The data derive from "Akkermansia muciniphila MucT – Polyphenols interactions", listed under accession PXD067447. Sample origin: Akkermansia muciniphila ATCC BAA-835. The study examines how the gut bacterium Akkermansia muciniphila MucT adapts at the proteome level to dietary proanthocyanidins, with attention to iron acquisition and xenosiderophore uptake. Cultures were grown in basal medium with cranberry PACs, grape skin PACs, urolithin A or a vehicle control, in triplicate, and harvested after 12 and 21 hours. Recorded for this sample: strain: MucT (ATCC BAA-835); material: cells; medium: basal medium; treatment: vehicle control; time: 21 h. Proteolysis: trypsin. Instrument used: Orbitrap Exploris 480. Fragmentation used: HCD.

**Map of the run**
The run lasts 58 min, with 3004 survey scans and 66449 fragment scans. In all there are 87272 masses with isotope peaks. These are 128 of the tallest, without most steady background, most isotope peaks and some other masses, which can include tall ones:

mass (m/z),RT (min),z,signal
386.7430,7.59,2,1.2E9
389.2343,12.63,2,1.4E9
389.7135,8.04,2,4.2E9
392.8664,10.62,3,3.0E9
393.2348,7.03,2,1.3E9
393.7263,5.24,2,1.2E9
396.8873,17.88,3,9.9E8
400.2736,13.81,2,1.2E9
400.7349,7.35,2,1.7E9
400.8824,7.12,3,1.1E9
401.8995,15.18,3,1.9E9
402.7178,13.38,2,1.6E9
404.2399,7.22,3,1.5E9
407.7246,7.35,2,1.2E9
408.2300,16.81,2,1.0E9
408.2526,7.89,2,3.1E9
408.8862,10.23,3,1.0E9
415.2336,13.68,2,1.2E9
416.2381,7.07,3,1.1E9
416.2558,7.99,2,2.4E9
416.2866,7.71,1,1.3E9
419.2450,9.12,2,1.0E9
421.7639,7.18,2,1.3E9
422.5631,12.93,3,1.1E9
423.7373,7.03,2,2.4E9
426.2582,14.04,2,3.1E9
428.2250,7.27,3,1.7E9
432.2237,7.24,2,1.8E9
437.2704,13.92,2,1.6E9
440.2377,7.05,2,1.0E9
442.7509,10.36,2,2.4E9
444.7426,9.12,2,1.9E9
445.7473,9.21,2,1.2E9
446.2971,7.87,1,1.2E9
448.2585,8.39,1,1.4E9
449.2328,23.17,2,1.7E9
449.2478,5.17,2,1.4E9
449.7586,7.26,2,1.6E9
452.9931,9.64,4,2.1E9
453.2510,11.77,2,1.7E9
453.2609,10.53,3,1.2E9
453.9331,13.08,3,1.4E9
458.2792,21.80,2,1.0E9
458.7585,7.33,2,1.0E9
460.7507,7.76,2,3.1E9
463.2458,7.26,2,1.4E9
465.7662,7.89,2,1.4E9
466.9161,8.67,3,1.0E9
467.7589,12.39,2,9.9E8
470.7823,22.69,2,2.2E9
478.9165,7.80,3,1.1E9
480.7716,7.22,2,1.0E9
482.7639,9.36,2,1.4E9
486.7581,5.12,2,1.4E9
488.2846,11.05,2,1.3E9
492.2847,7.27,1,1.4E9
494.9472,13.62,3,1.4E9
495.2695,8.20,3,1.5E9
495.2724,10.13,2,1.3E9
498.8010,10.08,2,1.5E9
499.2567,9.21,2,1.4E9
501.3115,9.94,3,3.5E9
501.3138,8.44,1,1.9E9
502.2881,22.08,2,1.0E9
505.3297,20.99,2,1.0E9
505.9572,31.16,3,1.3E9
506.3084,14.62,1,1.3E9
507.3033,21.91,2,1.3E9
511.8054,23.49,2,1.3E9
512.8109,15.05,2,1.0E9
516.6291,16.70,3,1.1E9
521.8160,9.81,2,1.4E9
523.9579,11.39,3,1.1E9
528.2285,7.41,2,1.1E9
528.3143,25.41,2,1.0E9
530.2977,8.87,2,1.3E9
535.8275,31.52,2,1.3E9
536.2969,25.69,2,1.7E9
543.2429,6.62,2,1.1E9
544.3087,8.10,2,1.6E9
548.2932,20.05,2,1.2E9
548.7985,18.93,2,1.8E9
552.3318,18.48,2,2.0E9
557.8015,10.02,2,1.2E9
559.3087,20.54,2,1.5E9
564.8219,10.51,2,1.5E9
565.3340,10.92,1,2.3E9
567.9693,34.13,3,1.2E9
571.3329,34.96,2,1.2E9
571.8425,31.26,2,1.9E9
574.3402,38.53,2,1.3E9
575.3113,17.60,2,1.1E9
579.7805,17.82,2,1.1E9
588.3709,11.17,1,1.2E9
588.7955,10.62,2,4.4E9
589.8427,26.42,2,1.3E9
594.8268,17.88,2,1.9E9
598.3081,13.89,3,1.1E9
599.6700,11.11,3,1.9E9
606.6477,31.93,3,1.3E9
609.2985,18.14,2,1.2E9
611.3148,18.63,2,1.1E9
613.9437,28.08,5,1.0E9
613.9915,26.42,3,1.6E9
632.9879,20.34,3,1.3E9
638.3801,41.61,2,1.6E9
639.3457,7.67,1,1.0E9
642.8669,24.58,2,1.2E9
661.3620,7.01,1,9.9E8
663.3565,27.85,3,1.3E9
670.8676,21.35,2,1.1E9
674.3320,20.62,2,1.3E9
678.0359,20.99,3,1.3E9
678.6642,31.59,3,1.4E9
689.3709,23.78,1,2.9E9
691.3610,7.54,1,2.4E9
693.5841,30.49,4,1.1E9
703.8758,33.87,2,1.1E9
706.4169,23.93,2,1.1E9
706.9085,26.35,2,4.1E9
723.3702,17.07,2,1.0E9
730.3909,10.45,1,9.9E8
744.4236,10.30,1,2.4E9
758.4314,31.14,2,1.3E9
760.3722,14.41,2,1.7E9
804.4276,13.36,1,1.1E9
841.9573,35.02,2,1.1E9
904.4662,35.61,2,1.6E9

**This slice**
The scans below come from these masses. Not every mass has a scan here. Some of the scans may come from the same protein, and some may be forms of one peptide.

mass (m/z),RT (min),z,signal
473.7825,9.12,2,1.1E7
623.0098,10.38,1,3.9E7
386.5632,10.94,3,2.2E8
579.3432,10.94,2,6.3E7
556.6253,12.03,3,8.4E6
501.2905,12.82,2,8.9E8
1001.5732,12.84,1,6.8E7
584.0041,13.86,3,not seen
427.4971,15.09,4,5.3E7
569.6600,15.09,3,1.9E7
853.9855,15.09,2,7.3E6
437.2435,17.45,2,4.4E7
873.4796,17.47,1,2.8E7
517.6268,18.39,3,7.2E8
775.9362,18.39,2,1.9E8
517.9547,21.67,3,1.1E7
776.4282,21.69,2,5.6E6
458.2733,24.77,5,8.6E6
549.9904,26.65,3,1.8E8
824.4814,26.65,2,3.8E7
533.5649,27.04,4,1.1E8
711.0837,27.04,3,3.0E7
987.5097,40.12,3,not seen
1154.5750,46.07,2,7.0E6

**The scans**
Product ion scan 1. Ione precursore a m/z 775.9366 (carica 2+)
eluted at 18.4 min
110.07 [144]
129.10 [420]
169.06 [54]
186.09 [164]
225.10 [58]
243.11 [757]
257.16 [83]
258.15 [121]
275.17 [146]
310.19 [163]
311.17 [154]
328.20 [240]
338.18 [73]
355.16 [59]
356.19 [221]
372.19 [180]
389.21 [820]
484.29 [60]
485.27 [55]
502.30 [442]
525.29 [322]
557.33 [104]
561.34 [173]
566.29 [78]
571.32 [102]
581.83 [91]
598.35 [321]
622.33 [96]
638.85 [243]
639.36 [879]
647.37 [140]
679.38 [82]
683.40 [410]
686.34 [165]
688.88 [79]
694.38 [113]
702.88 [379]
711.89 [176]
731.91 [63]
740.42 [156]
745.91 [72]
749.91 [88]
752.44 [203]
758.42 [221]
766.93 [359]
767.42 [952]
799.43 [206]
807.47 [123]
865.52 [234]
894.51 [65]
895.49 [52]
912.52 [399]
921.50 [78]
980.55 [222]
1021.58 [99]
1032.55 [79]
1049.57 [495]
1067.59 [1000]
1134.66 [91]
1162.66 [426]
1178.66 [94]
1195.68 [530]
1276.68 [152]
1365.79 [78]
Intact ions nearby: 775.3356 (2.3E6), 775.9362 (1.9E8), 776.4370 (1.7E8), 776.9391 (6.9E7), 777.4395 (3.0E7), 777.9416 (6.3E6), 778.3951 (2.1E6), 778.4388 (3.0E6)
Putative peptide: ANGLKSDLIHINQK
Certainty: 0.99
From: Peptidoglycan-binding LysM (Amuc_0821, B2UQB9)
Assignments:
- Imm-H, 110.07
- y1-H2O, 129.10
- b2-NH3, 169.06
- b2, 186.09
- b3-H2O, 225.10
- b3, 243.11
- y2-H2O, 257.16
- y2-NH3, 258.15
- y2, 275.17
- a4, 328.20
- b4-H2O, 338.18
- b4, 356.19
- y3-NH3, 372.19
- y3, 389.21
- b5, 484.29
- y4-NH3, 485.27
- y4, 502.30
- b10 2+, 525.29
- b6, 571.32
- b11 2+, 581.83
- y10 2+, 598.35
- y5-NH3, 622.33
- b12 2+, 638.85
- y5, 639.36
- y12 2+, 683.40
- b7, 686.34
- b13 2+, 702.88
- y13-NH3 2+, 731.91
- y13 2+, 740.42
- y6, 752.44
- precursor-H2O 2+, 766.93
- precursor-NH3 2+, 767.42
- b8, 799.43
- b9-H2O, 894.51
- b9-NH3, 895.49
- b9, 912.52
- y8, 980.55
- a10, 1021.58
- b10-NH3, 1032.55
- b10, 1049.57
- y9, 1067.59
- a11, 1134.66
- b11, 1162.66
- y10-NH3, 1178.66
- y10, 1195.68
- y12, 1365.79

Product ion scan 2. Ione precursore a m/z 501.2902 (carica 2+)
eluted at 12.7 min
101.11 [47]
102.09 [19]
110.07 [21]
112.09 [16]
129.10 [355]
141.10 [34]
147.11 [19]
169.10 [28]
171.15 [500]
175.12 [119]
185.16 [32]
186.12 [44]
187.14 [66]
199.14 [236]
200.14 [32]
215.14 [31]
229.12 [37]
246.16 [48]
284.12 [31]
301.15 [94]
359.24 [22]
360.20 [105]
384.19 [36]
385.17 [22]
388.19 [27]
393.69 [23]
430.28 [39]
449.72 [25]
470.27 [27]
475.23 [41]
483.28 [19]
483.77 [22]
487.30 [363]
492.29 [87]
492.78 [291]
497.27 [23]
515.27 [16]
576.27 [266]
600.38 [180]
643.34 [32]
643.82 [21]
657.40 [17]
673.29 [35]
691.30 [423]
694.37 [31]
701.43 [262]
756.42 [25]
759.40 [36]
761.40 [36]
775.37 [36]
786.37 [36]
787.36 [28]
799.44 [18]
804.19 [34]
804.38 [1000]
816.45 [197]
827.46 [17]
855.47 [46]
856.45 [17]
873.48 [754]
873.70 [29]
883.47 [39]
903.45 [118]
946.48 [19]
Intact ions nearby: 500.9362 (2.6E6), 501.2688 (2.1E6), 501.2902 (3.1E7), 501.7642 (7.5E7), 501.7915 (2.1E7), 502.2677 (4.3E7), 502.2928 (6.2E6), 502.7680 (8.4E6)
Putative peptide: KGDTLGAIAR
Certainty: 0.99
From: Peptidoglycan-binding LysM (Amuc_0821, B2UQB9)
Assignments:
- a1, 101.11
- Imm-R-NH3, 112.09
- b2-NH3, 169.10
- y1, 175.12
- b2, 186.12
- int TL-CO, 187.14
- int TL, 215.14
- y2, 246.16
- b3-NH3, 284.12
- b3, 301.15
- y3, 359.24
- b4-H2O, 384.19
- b4-NH3, 385.17
- y4, 430.28
- y5-NH3, 470.27
- y5, 487.30
- precursor-H2O 2+, 492.29
- precursor-NH3 2+, 492.78
- b5-H2O, 497.27
- y6, 600.38
- b7, 643.34
- y7, 701.43
- b8, 756.42
- y8, 816.45
- b9, 827.46
- y9-H2O, 855.47
- y9-NH3, 856.45
- y9, 873.48
Further peaks fit a co-eluting peptide: VVLDTDNAR (2+, m/z 501.76): b2 199.14, y3 360.20, y4 475.23, y5 576.27, y6 691.30, y7 804.38, y8 903.45

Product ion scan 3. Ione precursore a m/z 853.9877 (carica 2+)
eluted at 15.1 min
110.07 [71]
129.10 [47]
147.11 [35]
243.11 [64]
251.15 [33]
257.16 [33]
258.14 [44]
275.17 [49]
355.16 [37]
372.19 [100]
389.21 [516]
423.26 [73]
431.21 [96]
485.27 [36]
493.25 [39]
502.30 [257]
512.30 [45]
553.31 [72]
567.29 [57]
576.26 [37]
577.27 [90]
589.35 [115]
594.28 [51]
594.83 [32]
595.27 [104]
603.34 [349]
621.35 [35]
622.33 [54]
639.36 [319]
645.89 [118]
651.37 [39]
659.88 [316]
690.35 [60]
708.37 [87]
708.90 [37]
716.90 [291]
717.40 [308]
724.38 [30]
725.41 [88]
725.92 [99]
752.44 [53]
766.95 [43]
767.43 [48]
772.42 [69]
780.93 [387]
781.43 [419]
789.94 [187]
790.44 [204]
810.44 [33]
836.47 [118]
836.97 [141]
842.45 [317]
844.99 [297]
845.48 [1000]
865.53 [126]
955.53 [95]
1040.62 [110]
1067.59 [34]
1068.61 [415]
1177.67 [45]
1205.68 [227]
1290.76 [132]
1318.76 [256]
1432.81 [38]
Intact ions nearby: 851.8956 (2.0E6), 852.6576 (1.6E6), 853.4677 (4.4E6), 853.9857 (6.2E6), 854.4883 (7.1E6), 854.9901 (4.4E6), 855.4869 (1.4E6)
Against scan 1, this peptide measures about 156.10 Da heavier. The peaks in common include that scan's y2, y3, y4, y5, y6 and y9. Shifted by that mass: scan 1's b4 to 512.30 (b5 here), b7 to 842.45 (b8 here), b8 to 955.53 (b9 here), b9 to 1068.61 (b10 here), b10 to 1205.68 (b11 here).
Putative peptide: RANGLKSDLIHINQK
Certainty: 0.99
From: Peptidoglycan-binding LysM (Amuc_0821, B2UQB9)
Assignments:
- Imm-H, 110.07
- y1-H2O, 129.10
- y1, 147.11
- int NQ, 243.11
- int IH, 251.15
- y2-H2O, 257.16
- y2-NH3, 258.14
- y2, 275.17
- y3-NH3, 372.19
- y3, 389.21
- y4-NH3, 485.27
- int HINQ, 493.25
- y4, 502.30
- b5, 512.30
- b11-NH3 2+, 594.83
- b11 2+, 603.34
- y5-NH3, 622.33
- y5, 639.36
- b12-NH3 2+, 651.37
- b12 2+, 659.88
- b13 2+, 716.90
- b13 2+ iso1, 717.40
- y6, 752.44
- y14-NH3 2+, 767.43
- b14-NH3 2+, 772.42
- b14 2+, 780.93
- b14 2+ iso1, 781.43
- b8, 842.45
- precursor-H2O 2+, 844.99
- precursor-NH3 2+, 845.48
- y7, 865.53
- b9, 955.53
- a10, 1040.62
- y9, 1067.59
- b10, 1068.61
- y10-H2O, 1177.67
- b11, 1205.68
- y11-H2O, 1290.76
- b12, 1318.76
- b13, 1432.81

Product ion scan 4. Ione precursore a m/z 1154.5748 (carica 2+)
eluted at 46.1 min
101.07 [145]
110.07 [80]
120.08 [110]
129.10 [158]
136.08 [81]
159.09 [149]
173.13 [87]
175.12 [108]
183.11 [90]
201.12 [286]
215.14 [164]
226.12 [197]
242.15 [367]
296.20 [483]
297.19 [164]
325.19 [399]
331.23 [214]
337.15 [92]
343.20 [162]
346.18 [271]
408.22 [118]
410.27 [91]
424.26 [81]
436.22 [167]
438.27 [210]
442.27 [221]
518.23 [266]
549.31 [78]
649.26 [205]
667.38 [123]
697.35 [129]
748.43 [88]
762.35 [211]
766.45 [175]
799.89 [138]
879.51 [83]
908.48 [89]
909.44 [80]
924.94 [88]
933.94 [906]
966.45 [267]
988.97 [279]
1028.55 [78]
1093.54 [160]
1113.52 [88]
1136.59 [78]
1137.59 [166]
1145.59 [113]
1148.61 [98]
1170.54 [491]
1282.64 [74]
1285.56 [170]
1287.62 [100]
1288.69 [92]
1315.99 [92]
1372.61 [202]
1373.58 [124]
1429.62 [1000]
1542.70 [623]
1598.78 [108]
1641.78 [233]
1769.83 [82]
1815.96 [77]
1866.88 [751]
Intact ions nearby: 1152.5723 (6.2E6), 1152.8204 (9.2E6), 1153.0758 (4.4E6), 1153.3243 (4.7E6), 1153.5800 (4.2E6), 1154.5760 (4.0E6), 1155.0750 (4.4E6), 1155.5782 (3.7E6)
Putative peptide: VTIQPGAVIGSDGFGFLMGDNGR
Certainty: 0.99
From: UDP-3-O-acylglucosamine N-acyltransferase (lpxD, B2UND2)
Assignments:
- Imm-Q, 101.07
- Imm-F, 120.08
- a2, 173.13
- y1, 175.12
- b2-H2O, 183.11
- b2, 201.12
- int TI, 215.14
- int QP, 226.12
- int IQ, 242.15
- b3-H2O, 296.20
- int PGAV, 325.19
- int TIQ, 343.20
- y3, 346.18
- b4-H2O, 424.26
- int PGAVI, 438.27
- b4, 442.27
- y5, 518.23
- y6, 649.26
- b7, 667.38
- b8-H2O, 748.43
- y7, 762.35
- b8, 766.45
- y19-H2O 2+, 924.94
- y19 2+, 933.94
- y9, 966.45
- y20-H2O 2+, 988.97
- y10, 1113.52
- y11, 1170.54
- y12, 1285.56
- y13, 1372.61
- y14, 1429.62
- y15, 1542.70
- y16, 1641.78
- y18, 1769.83
- y19, 1866.88

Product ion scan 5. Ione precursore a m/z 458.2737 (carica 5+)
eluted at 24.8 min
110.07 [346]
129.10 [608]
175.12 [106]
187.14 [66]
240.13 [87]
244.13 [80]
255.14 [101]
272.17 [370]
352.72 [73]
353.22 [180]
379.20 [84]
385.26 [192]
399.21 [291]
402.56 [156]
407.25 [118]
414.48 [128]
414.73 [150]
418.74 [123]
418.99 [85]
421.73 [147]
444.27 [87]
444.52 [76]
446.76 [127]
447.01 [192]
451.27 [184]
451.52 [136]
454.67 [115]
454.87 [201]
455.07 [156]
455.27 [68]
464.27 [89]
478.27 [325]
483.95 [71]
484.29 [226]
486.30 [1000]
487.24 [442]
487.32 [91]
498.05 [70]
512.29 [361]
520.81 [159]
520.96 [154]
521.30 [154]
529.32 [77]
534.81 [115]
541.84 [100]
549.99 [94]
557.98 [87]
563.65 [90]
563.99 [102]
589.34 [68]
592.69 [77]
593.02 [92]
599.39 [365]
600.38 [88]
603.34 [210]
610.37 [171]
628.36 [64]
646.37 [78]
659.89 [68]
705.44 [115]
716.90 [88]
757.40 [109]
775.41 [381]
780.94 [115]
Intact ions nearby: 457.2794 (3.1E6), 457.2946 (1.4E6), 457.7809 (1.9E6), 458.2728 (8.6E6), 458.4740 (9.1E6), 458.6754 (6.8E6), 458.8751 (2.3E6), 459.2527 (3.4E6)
Compared with scan 3, the neutral mass is about 580.37 Da heavier. Recurring here: that scan's b5, b11 2+, b12 2+, b13 2+ and b14 2+.
Putative peptide: RANGLKSDLIHINQKLTIPR
Certainty: 0.99
From: Peptidoglycan-binding LysM (Amuc_0821, B2UQB9)
Assignments:
- Imm-H, 110.07
- y1, 175.12
- y2-NH3, 255.14
- y2, 272.17
- y3, 385.26
- b4, 399.21
- b11 3+, 402.56
- y10 3+, 407.25
- b8 2+, 421.73
- precursor-H2O 5+, 454.67
- precursor-NH3 5+, 454.87
- precursor-NH3 5+ iso1, 455.07
- precursor-NH3 5+ iso2, 455.27
- b9 2+, 478.27
- y4, 486.30
- b5, 512.29
- b14 3+, 520.96
- b10 2+, 534.81
- y9 2+, 541.84
- y14 3+, 549.99
- b15 3+, 563.65
- b15 3+ iso1, 563.99
- y15 3+, 592.69
- y15 3+ iso1, 593.02
- y5, 599.39
- b11 2+, 603.34
- y10 2+, 610.37
- b12 2+, 659.89
- b13 2+, 716.90
- b14 2+, 780.94

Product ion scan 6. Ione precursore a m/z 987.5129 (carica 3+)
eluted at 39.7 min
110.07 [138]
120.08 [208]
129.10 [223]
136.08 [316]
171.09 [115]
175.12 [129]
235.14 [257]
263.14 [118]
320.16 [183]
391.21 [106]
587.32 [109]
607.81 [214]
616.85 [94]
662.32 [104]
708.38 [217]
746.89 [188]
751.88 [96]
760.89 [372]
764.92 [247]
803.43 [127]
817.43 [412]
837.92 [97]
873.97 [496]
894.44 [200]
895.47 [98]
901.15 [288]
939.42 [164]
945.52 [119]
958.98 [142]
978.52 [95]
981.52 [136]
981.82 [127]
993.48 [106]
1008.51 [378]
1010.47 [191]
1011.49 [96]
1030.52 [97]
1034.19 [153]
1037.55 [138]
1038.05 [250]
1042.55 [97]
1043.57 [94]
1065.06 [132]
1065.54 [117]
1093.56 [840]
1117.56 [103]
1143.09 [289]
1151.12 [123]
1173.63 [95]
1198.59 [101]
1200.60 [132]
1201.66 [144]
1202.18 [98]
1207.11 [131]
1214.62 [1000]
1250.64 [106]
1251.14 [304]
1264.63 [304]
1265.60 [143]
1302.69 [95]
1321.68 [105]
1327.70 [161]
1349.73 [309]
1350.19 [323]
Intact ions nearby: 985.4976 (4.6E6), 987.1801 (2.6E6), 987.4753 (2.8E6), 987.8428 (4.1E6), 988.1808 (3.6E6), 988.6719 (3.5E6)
Putative peptide: YVGIDQVGIVELGDDVDVGANTTIDRAR
Certainty: 0.90
From: UDP-3-O-acylglucosamine N-acyltransferase (lpxD, B2UND2)
Assignments:
- Imm-Y, 136.08
- y1, 175.12
- a2, 235.14
- b2, 263.14
- b3, 320.16
- y11 2+, 587.32
- y14 2+, 751.88
- y16 2+, 837.92
- y17 2+, 894.44
- b9, 945.52
- y18 2+, 958.98
- precursor-NH3 3+, 981.82
- y19 2+, 1008.51
- y20 2+, 1065.06
- y21 2+, 1093.56
- y22 2+, 1143.09
- b11, 1173.63
- y23-NH3 2+, 1198.59
- y23 2+, 1207.11
- y24 2+, 1264.63

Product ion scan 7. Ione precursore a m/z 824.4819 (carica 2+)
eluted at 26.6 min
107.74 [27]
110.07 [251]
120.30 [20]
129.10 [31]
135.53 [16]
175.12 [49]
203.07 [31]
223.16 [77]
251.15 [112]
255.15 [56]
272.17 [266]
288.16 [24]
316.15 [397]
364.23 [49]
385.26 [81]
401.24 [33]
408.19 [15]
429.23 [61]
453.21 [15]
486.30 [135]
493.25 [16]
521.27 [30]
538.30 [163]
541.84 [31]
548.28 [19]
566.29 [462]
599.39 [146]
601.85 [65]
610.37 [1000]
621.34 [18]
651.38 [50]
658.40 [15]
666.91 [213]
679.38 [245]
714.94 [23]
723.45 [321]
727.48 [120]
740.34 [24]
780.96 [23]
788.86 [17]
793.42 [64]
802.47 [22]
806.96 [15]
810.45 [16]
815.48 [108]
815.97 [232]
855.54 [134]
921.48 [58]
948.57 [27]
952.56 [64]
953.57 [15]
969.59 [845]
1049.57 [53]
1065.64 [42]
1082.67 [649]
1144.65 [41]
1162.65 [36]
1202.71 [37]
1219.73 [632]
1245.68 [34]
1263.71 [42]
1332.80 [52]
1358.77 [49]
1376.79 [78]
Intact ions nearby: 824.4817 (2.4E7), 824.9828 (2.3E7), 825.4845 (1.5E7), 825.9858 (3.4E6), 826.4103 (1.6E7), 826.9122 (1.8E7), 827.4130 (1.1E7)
Compared with scan 5, this peptide measures about 639.38 Da lighter. Shared peaks include scan 5's y1, y2, y3, y4, y5, y9 2+ and y10 2+.
Putative peptide: SDLIHINQKLTIPR
Certainty: 0.99
From: Peptidoglycan-binding LysM (Amuc_0821, B2UQB9)
Assignments:
- Imm-H, 110.07
- y1, 175.12
- b2, 203.07
- int IH-CO, 223.16
- int IH, 251.15
- y2-NH3, 255.15
- y2, 272.17
- a3, 288.16
- b3, 316.15
- int LIH, 364.23
- y3, 385.26
- a4, 401.24
- b4, 429.23
- y4, 486.30
- int HINQ, 493.25
- a5, 538.30
- y9 2+, 541.84
- b5-H2O, 548.28
- b5, 566.29
- y5, 599.39
- y10-NH3 2+, 601.85
- y10 2+, 610.37
- a6, 651.38
- y11 2+, 666.91
- b6, 679.38
- y12-NH3 2+, 714.94
- y12 2+, 723.45
- y6, 727.48
- y13 2+, 780.96
- b7, 793.42
- precursor-H2O 2+, 815.48
- precursor-NH3 2+, 815.97
- y7, 855.54
- b8, 921.48
- y8-NH3, 952.56
- y8, 969.59
- b9, 1049.57
- y9-NH3, 1065.64
- y9, 1082.67
- b10-H2O, 1144.65
- b10, 1162.65
- y10-NH3, 1202.71
- y10, 1219.73
- b11-H2O, 1245.68
- b11, 1263.71
- y11, 1332.80
- b12-H2O, 1358.77
- b12, 1376.79

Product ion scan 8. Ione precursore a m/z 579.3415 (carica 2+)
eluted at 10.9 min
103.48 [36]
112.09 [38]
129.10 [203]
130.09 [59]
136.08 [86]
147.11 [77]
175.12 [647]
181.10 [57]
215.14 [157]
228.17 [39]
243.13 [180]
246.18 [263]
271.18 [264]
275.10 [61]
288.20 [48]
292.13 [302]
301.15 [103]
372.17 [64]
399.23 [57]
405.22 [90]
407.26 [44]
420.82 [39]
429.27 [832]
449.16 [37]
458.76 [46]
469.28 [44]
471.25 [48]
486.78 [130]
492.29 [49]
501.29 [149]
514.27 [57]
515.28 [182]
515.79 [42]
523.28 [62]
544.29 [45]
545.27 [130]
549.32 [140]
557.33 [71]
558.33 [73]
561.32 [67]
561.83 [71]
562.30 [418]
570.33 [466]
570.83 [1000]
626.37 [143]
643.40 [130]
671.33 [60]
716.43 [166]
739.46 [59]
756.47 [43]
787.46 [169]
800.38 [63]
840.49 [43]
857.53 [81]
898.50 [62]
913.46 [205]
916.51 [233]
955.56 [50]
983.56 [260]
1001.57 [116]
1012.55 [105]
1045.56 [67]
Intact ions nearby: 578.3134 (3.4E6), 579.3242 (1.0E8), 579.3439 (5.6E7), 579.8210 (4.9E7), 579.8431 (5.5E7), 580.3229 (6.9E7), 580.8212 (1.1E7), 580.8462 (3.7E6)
Compared with scan 2, the neutral mass is about 156.10 Da heavier. The peaks in common include scan 2's b3 and y1. Moved by the same mass: scan 2's b9 to 983.56 (b10 here), y5 to 643.40 (y6 here), y6 to 756.47 (y7 here), y7 to 857.53 (y8 here).
Putative peptide: KGDTLGAIARR
Certainty: 0.99
From: Peptidoglycan-binding LysM (Amuc_0821, B2UQB9)
Assignments:
- Imm-R-NH3, 112.09
- y1, 175.12
- int TL, 215.14
- b3, 301.15
- y8 2+, 429.27
- y9 2+, 486.78
- b10 2+, 492.29
- b5, 515.28
- precursor-H2O 2+, 570.33
- precursor-NH3 2+, 570.83
- y6-NH3, 626.37
- y6, 643.40
- y7-NH3, 739.46
- y7, 756.47
- y8-NH3, 840.49
- y8, 857.53
- a10, 955.56
- b10, 983.56
- y10-NH3, 1012.55
Further peaks fit a co-eluting peptide: LEEAGAKVDVK (2+, m/z 579.82): y1 147.11, b2 243.13, y2 246.18, b3 372.17, y7 716.43, y8 787.46, b9 913.46, y9 916.51

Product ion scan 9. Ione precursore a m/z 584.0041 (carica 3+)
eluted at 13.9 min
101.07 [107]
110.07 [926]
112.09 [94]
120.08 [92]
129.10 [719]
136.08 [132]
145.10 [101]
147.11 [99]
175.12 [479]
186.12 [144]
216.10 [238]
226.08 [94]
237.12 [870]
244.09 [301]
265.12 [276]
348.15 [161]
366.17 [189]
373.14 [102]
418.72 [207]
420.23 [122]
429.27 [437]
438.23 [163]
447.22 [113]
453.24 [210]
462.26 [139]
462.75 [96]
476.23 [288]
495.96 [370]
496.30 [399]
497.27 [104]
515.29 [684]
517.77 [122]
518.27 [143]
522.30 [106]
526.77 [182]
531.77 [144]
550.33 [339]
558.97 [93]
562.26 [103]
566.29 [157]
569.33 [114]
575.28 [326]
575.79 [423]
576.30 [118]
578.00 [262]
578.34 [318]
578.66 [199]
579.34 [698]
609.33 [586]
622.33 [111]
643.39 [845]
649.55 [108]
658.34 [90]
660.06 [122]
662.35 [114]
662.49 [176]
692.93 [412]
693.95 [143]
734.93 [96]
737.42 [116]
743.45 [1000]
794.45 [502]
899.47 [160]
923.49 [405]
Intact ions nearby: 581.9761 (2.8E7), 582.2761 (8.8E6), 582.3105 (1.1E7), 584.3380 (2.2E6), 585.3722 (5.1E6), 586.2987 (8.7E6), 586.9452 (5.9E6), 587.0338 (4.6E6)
Putative peptide: TYTVKKGDTLGAIARR
Certainty: 0.90
From: Peptidoglycan-binding LysM (Amuc_0821, B2UQB9)
Assignments:
- Imm-R-NH3, 112.09
- Imm-Y, 136.08
- y1, 175.12
- int KG, 186.12
- a2, 237.12
- b2, 265.12
- b3-H2O, 348.15
- b3, 366.17
- y8 2+, 429.27
- b8-H2O 2+, 438.23
- b4-H2O, 447.22
- y14 3+, 495.96
- y14 3+ iso1, 496.30
- y10 2+, 515.29
- b5-NH3, 576.30
- precursor-H2O 3+, 578.00
- precursor-H2O 3+ iso1, 578.34
- y11 2+, 579.34
- b12-H2O 2+, 609.33
- y13 2+, 692.93
- y14-NH3 2+, 734.93
- y14 2+, 743.45

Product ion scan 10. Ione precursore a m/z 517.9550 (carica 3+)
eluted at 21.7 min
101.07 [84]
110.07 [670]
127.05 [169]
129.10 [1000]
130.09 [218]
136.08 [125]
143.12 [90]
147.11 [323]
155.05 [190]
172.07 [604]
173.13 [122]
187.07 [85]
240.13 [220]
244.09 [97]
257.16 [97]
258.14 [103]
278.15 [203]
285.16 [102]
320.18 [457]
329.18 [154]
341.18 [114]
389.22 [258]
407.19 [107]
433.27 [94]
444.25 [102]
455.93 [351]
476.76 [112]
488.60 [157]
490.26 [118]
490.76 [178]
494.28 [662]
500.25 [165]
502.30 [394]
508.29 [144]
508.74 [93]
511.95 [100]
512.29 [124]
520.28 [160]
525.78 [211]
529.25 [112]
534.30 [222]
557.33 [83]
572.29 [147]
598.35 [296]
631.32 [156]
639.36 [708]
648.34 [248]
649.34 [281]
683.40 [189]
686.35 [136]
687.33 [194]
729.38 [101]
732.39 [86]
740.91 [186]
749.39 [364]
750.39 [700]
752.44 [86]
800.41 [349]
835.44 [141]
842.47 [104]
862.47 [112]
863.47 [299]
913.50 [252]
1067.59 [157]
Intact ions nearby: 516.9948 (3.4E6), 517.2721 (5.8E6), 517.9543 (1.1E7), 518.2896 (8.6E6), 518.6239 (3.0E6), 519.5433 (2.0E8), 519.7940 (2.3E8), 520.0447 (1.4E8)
Relative to scan 1, this peptide measures about 0.98 Da heavier. The peaks in common include that scan's y3, y4, y5, y6, y9, y10 2+ and y12 2+. Shifted by that mass: that scan's b2 to 187.07, b3 to 244.09, b7 to 687.33, b8 to 800.41, b9 to 913.50.
Putative peptide: AN(deam)GLKSDLIHINQK
Certainty: 0.99
From: Peptidoglycan-binding LysM (Amuc_0821, B2UQB9)
Assignments:
- Imm-Q, 101.07
- Imm-H, 110.07
- y1-H2O, 129.10
- y1-NH3, 130.09
- y1, 147.11
- b2, 187.07
- b3, 244.09
- y2-H2O, 257.16
- y2-NH3, 258.14
- y5 2+, 320.18
- y3, 389.22
- y7 2+, 433.27
- int LKSD, 444.25
- y12 3+, 455.93
- y13 3+, 494.28
- y4, 502.30
- precursor-H2O 3+, 511.95
- b10 2+, 525.78
- y9 2+, 534.30
- y10 2+, 598.35
- y5, 639.36
- y12 2+, 683.40
- b7, 687.33
- y13-NH3 2+, 732.39
- y13 2+, 740.91
- y6, 752.44
- b8, 800.41
- b9, 913.50
- y9, 1067.59

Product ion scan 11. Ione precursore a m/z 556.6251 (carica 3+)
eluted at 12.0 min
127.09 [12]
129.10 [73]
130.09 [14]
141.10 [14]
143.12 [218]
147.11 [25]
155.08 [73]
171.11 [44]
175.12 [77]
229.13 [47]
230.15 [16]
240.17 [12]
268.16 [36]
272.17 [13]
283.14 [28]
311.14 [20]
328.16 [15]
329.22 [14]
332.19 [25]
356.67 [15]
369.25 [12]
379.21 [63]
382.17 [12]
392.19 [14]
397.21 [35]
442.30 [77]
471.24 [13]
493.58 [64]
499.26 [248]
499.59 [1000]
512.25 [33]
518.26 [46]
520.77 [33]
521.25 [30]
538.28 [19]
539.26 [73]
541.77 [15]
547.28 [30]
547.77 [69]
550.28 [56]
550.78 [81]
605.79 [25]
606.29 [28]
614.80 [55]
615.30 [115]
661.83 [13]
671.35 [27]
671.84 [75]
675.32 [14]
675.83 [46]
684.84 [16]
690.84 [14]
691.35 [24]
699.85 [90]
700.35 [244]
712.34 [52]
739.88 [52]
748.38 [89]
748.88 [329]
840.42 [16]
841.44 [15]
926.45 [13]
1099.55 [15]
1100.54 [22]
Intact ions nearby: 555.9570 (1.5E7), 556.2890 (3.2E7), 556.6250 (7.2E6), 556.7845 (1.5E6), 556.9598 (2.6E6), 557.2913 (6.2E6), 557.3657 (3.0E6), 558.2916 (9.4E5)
Putative peptide: not identified
Part of the spectrum fits: GIPGIEGTTKGHGEGGAK (3+, m/z 555.96): y1 147.11, b2 171.11, b3 268.16, y4 332.19, y6 518.26, y8 712.34, y12 1099.55

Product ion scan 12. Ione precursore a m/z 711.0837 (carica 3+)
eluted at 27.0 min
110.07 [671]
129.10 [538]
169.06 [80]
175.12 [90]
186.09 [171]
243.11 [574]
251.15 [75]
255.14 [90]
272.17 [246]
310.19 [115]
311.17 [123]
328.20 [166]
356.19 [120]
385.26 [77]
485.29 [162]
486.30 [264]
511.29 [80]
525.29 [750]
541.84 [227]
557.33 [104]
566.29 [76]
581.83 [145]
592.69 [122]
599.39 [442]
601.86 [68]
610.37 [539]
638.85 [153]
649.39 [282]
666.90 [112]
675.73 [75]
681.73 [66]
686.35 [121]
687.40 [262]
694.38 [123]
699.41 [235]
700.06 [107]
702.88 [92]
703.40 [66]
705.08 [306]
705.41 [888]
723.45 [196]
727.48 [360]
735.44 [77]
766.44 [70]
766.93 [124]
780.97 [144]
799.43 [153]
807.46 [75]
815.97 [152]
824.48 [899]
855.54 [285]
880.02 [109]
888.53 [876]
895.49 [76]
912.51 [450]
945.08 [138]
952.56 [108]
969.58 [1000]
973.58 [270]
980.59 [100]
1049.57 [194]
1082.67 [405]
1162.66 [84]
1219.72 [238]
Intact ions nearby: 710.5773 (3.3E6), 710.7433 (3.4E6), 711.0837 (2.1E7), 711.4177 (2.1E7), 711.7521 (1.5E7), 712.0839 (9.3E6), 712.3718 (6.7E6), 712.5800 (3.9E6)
Relative to scan 5, this peptide measures about 156.10 Da lighter. The peaks in common include scan 5's y1, y2, y4, y5, y9 2+ and y10 2+. Shifted by that mass, divided by the ion's charge: that scan's b4 to 243.11 (b3 here), b5 to 356.19 (b4 here), b11 2+ to 525.29 (b10 2+ here), b12 2+ to 581.83 (b11 2+ here), b13 2+ to 638.85 (b12 2+ here).
Putative peptide: ANGLKSDLIHINQKLTIPR
Certainty: 0.99
From: Peptidoglycan-binding LysM (Amuc_0821, B2UQB9)
Assignments:
- Imm-H, 110.07
- b2-NH3, 169.06
- y1, 175.12
- b2, 186.09
- b3, 243.11
- int IH, 251.15
- y2-NH3, 255.14
- y2, 272.17
- a4, 328.20
- b4, 356.19
- y8 2+, 485.29
- y4, 486.30
- b10 2+, 525.29
- y9 2+, 541.84
- b11 2+, 581.83
- y5, 599.39
- y10-NH3 2+, 601.86
- y10 2+, 610.37
- b12 2+, 638.85
- y17 3+, 649.39
- y11 2+, 666.90
- b7, 686.35
- y18 3+, 687.40
- b13 2+, 702.88
- precursor-H2O 3+, 705.08
- precursor-NH3 3+, 705.41
- y12 2+, 723.45
- y6, 727.48
- b14 2+, 766.93
- y13 2+, 780.97
- b8, 799.43
- y14-NH3 2+, 815.97
- y14 2+, 824.48
- y7, 855.54
- y15-NH3 2+, 880.02
- y15 2+, 888.53
- b9-NH3, 895.49
- b9, 912.51
- y16 2+, 945.08
- y8-NH3, 952.56
- y8, 969.58
- y17 2+, 973.58
- b10, 1049.57
- y9, 1082.67
- b11, 1162.66
- y10, 1219.72

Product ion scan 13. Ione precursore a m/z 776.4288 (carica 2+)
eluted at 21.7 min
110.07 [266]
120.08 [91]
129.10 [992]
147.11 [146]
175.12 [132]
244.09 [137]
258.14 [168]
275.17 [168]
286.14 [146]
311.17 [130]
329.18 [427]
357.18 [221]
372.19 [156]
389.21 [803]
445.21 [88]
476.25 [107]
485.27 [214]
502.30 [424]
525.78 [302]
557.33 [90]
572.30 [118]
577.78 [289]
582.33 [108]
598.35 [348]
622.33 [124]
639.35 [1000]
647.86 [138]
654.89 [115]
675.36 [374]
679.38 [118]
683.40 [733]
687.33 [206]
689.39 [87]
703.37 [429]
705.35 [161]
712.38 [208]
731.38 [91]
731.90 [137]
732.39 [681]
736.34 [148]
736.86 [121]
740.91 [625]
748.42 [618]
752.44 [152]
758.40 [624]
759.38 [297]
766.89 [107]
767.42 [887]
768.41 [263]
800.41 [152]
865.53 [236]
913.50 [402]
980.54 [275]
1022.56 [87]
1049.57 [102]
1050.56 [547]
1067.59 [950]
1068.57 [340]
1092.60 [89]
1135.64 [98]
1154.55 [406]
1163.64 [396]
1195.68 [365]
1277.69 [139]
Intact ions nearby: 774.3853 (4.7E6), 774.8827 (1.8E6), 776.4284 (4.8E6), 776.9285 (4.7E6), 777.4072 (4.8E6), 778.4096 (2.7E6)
The same neutral mass as scan 10, at another charge and at about the same time. Recurring here: that scan's y3, y4, y5, y6, y9, y10 2+, y12 2+ and y13 2+.
Putative peptide: AN(deam)GLKSDLIHINQK
Certainty: 0.99
From: Peptidoglycan-binding LysM (Amuc_0821, B2UQB9)
Assignments:
- Imm-H, 110.07
- y1-H2O, 129.10
- y1, 147.11
- b3, 244.09
- y2-NH3, 258.14
- y2, 275.17
- int N(deam)GL, 286.14
- a4, 329.18
- b4, 357.18
- y3-NH3, 372.19
- y3, 389.21
- b5, 485.27
- y4, 502.30
- b10 2+, 525.78
- b6, 572.30
- b11 2+, 582.33
- y10 2+, 598.35
- y5-NH3, 622.33
- y5, 639.35
- y11 2+, 654.89
- y12 2+, 683.40
- b7, 687.33
- b13 2+, 703.37
- y13-H2O 2+, 731.90
- y13-NH3 2+, 732.39
- y13 2+, 740.91
- y6, 752.44
- precursor-H2O 2+, 767.42
- b8, 800.41
- y7, 865.53
- b9, 913.50
- y8, 980.54
- a10, 1022.56
- y9-H2O, 1049.57
- b10, 1050.56
- y9, 1067.59
- a11, 1135.64
- b11, 1163.64
- y10, 1195.68
- b12, 1277.69

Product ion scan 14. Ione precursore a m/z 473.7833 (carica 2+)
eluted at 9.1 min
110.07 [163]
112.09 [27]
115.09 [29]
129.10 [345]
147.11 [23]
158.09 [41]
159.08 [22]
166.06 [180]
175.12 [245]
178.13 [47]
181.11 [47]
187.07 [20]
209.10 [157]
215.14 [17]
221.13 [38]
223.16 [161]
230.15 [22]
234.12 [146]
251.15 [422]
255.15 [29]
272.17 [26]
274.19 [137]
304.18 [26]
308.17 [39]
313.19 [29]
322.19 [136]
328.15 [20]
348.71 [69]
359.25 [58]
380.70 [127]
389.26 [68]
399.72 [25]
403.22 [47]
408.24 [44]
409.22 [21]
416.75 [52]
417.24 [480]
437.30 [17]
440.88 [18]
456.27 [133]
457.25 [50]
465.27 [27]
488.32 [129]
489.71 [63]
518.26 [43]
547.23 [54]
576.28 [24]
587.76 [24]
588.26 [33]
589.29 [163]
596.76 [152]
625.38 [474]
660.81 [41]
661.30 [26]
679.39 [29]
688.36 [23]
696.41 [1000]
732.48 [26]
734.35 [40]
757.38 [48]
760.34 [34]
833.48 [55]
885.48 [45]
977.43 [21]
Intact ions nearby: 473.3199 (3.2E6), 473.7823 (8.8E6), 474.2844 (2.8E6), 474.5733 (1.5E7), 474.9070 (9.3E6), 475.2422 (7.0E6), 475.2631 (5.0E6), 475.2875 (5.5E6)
Putative peptide: LHAHVTIR
Certainty: 0.99
From: UDP-3-O-acylglucosamine N-acyltransferase (lpxD, B2UND2)
Assignments:
- Imm-H, 110.07
- Imm-R-NH3, 112.09
- y1-NH3, 158.09
- y1, 175.12
- int HA-CO, 181.11
- int HA, 209.10
- int TI, 215.14
- a2, 223.16
- b2, 251.15
- b3-H2O, 304.18
- int AHV, 308.17
- y5 2+, 313.19
- b3, 322.19
- y6 2+, 348.71
- y7-H2O 2+, 408.24
- int AHVT, 409.22
- y7 2+, 417.24
- precursor-NH3 2+, 465.27
- y4, 488.32
- y5, 625.38
- y6-NH3, 679.39
- y6, 696.41
- y7, 833.48
Further peaks fit a co-eluting peptide: TKSKCDAVAEDVR (3+, m/z 474.57): b2 230.15, y2 274.19, y4 518.26, y5 589.29, y6 688.36, b7 734.35, y9 977.43

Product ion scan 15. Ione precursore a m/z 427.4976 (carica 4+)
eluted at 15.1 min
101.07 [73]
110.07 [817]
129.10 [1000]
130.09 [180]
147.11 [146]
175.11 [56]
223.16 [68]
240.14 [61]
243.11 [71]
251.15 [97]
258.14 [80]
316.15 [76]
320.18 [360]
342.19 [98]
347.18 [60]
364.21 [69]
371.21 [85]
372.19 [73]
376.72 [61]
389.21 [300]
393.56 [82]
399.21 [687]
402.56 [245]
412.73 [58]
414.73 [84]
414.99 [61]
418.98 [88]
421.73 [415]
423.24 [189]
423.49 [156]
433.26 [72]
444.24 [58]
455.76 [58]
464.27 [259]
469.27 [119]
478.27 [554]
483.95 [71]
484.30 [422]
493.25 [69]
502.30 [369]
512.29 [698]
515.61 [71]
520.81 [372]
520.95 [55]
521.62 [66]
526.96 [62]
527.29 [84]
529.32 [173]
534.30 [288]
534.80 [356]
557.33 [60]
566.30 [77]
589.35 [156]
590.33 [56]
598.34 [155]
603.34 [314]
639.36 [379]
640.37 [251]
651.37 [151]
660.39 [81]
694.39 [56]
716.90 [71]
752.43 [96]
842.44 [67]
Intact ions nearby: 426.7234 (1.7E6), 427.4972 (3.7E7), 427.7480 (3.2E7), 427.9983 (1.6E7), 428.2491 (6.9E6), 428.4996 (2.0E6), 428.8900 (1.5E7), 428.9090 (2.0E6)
Same neutral mass as scan 3, in a different charge state and at about the same time. The peaks in common include that scan's b8, b11 2+, b13 2+, y1, y3, y4, y5 and y6.
Putative peptide: RANGLKSDLIHINQK
Certainty: 0.99
From: Peptidoglycan-binding LysM (Amuc_0821, B2UQB9)
Assignments:
- Imm-Q, 101.07
- Imm-H, 110.07
- y1-H2O, 129.10
- y1-NH3, 130.09
- y1, 147.11
- int IH-CO, 223.16
- int NQ, 243.11
- int IH, 251.15
- y2-NH3, 258.14
- int SDL, 316.15
- y5 2+, 320.18
- b3, 342.19
- b7 2+, 364.21
- a4, 371.21
- y3-NH3, 372.19
- y6 2+, 376.72
- y3, 389.21
- b4, 399.21
- b11 3+, 402.56
- b8-H2O 2+, 412.73
- b8 2+, 421.73
- precursor-NH3 4+, 423.24
- precursor-NH3 4+ iso1, 423.49
- y7 2+, 433.26
- int LKSD, 444.24
- b9-H2O 2+, 469.27
- b9 2+, 478.27
- a5, 484.30
- y4, 502.30
- b5, 512.29
- b14 3+, 520.95
- y9 2+, 534.30
- b10 2+, 534.80
- y10-H2O 2+, 589.35
- y10 2+, 598.34
- b11 2+, 603.34
- y5, 639.36
- b12-NH3 2+, 651.37
- b13 2+, 716.90
- y6, 752.43
- b8, 842.44

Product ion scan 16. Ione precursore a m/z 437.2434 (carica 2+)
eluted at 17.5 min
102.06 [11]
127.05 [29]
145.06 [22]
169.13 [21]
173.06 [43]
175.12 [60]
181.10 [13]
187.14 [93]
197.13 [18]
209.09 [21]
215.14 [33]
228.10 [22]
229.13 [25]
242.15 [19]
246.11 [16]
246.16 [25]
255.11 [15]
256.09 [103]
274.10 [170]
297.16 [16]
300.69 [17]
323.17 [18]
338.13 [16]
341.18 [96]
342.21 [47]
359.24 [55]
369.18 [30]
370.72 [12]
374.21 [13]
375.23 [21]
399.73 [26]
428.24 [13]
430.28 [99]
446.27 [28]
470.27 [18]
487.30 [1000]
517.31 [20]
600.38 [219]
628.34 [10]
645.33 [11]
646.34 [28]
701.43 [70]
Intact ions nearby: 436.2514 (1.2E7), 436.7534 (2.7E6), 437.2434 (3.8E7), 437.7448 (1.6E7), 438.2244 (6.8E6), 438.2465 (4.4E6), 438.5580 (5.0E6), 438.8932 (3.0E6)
Compared with scan 2, this peptide measures about 128.09 Da lighter. The peaks in common include scan 2's y1, y2, y3, y4, y5, y6 and y7. Shifted by that mass: scan 2's b3 to 173.06 (b2 here).
Putative peptide: GDTLGAIAR
Certainty: 0.99
From: Peptidoglycan-binding LysM (Amuc_0821, B2UQB9)
Assignments:
- a2, 145.06
- b2, 173.06
- y1, 175.12
- int TL-CO, 187.14
- int TL-H2O, 197.13
- int TL, 215.14
- y2-NH3, 229.13
- int LGA, 242.15
- a3, 246.11
- y2, 246.16
- b3-H2O, 256.09
- b3, 274.10
- y6 2+, 300.69
- y3-NH3, 342.21
- y3, 359.24
- b4-H2O, 369.18
- y8-H2O 2+, 399.73
- precursor-H2O 2+, 428.24
- y4, 430.28
- y5-NH3, 470.27
- y5, 487.30
- y6, 600.38
- y7, 701.43

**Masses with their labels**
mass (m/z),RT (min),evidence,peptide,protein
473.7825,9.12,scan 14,LHAHVTIR,lpxD
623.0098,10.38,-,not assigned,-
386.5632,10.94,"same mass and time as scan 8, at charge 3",KGDTLGAIARR,Peptidoglycan-binding LysM (B2UQB9)
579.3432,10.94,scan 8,KGDTLGAIARR,Peptidoglycan-binding LysM (B2UQB9)
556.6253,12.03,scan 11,not assigned,-
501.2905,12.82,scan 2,KGDTLGAIAR,Peptidoglycan-binding LysM (B2UQB9)
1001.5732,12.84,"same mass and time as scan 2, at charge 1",KGDTLGAIAR,Peptidoglycan-binding LysM (B2UQB9)
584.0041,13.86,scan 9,TYTVKKGDTLGAIARR,Peptidoglycan-binding LysM (B2UQB9)
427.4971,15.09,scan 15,RANGLKSDLIHINQK,Peptidoglycan-binding LysM (B2UQB9)
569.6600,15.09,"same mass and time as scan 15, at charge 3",RANGLKSDLIHINQK,Peptidoglycan-binding LysM (B2UQB9)
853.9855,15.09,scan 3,RANGLKSDLIHINQK,Peptidoglycan-binding LysM (B2UQB9)
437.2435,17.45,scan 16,GDTLGAIAR,Peptidoglycan-binding LysM (B2UQB9)
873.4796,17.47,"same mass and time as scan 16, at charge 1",GDTLGAIAR,Peptidoglycan-binding LysM (B2UQB9)
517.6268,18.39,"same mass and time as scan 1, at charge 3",ANGLKSDLIHINQK,Peptidoglycan-binding LysM (B2UQB9)
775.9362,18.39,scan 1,ANGLKSDLIHINQK,Peptidoglycan-binding LysM (B2UQB9)
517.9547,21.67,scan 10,AN(deam)GLKSDLIHINQK,Peptidoglycan-binding LysM (B2UQB9)
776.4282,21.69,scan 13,AN(deam)GLKSDLIHINQK,Peptidoglycan-binding LysM (B2UQB9)
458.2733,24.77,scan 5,RANGLKSDLIHINQKLTIPR,Peptidoglycan-binding LysM (B2UQB9)
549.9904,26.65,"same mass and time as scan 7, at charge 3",SDLIHINQKLTIPR,Peptidoglycan-binding LysM (B2UQB9)
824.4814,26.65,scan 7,SDLIHINQKLTIPR,Peptidoglycan-binding LysM (B2UQB9)
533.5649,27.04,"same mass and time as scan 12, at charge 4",ANGLKSDLIHINQKLTIPR,Peptidoglycan-binding LysM (B2UQB9)
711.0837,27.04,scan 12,ANGLKSDLIHINQKLTIPR,Peptidoglycan-binding LysM (B2UQB9)
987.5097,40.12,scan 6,YVGIDQVGIVELGDDVDVGANTTIDRAR,lpxD
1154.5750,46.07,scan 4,VTIQPGAVIGSDGFGFLMGDNGR,lpxD

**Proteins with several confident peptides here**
- Scans 1, 2, 3, 5, 7, 8, 9, 10, 12, 13, 15 and 16: 9 peptides of Peptidoglycan-binding LysM (Amuc_0821, B2UQB9). These scans cover residues 118-133 and 143-162 of its 164 residues.
- Scans 4, 6 and 14: 3 peptides of UDP-3-O-acylglucosamine N-acyltransferase (lpxD, B2UND2). These scans cover residues 157-164 and 173-223 of its 345 residues.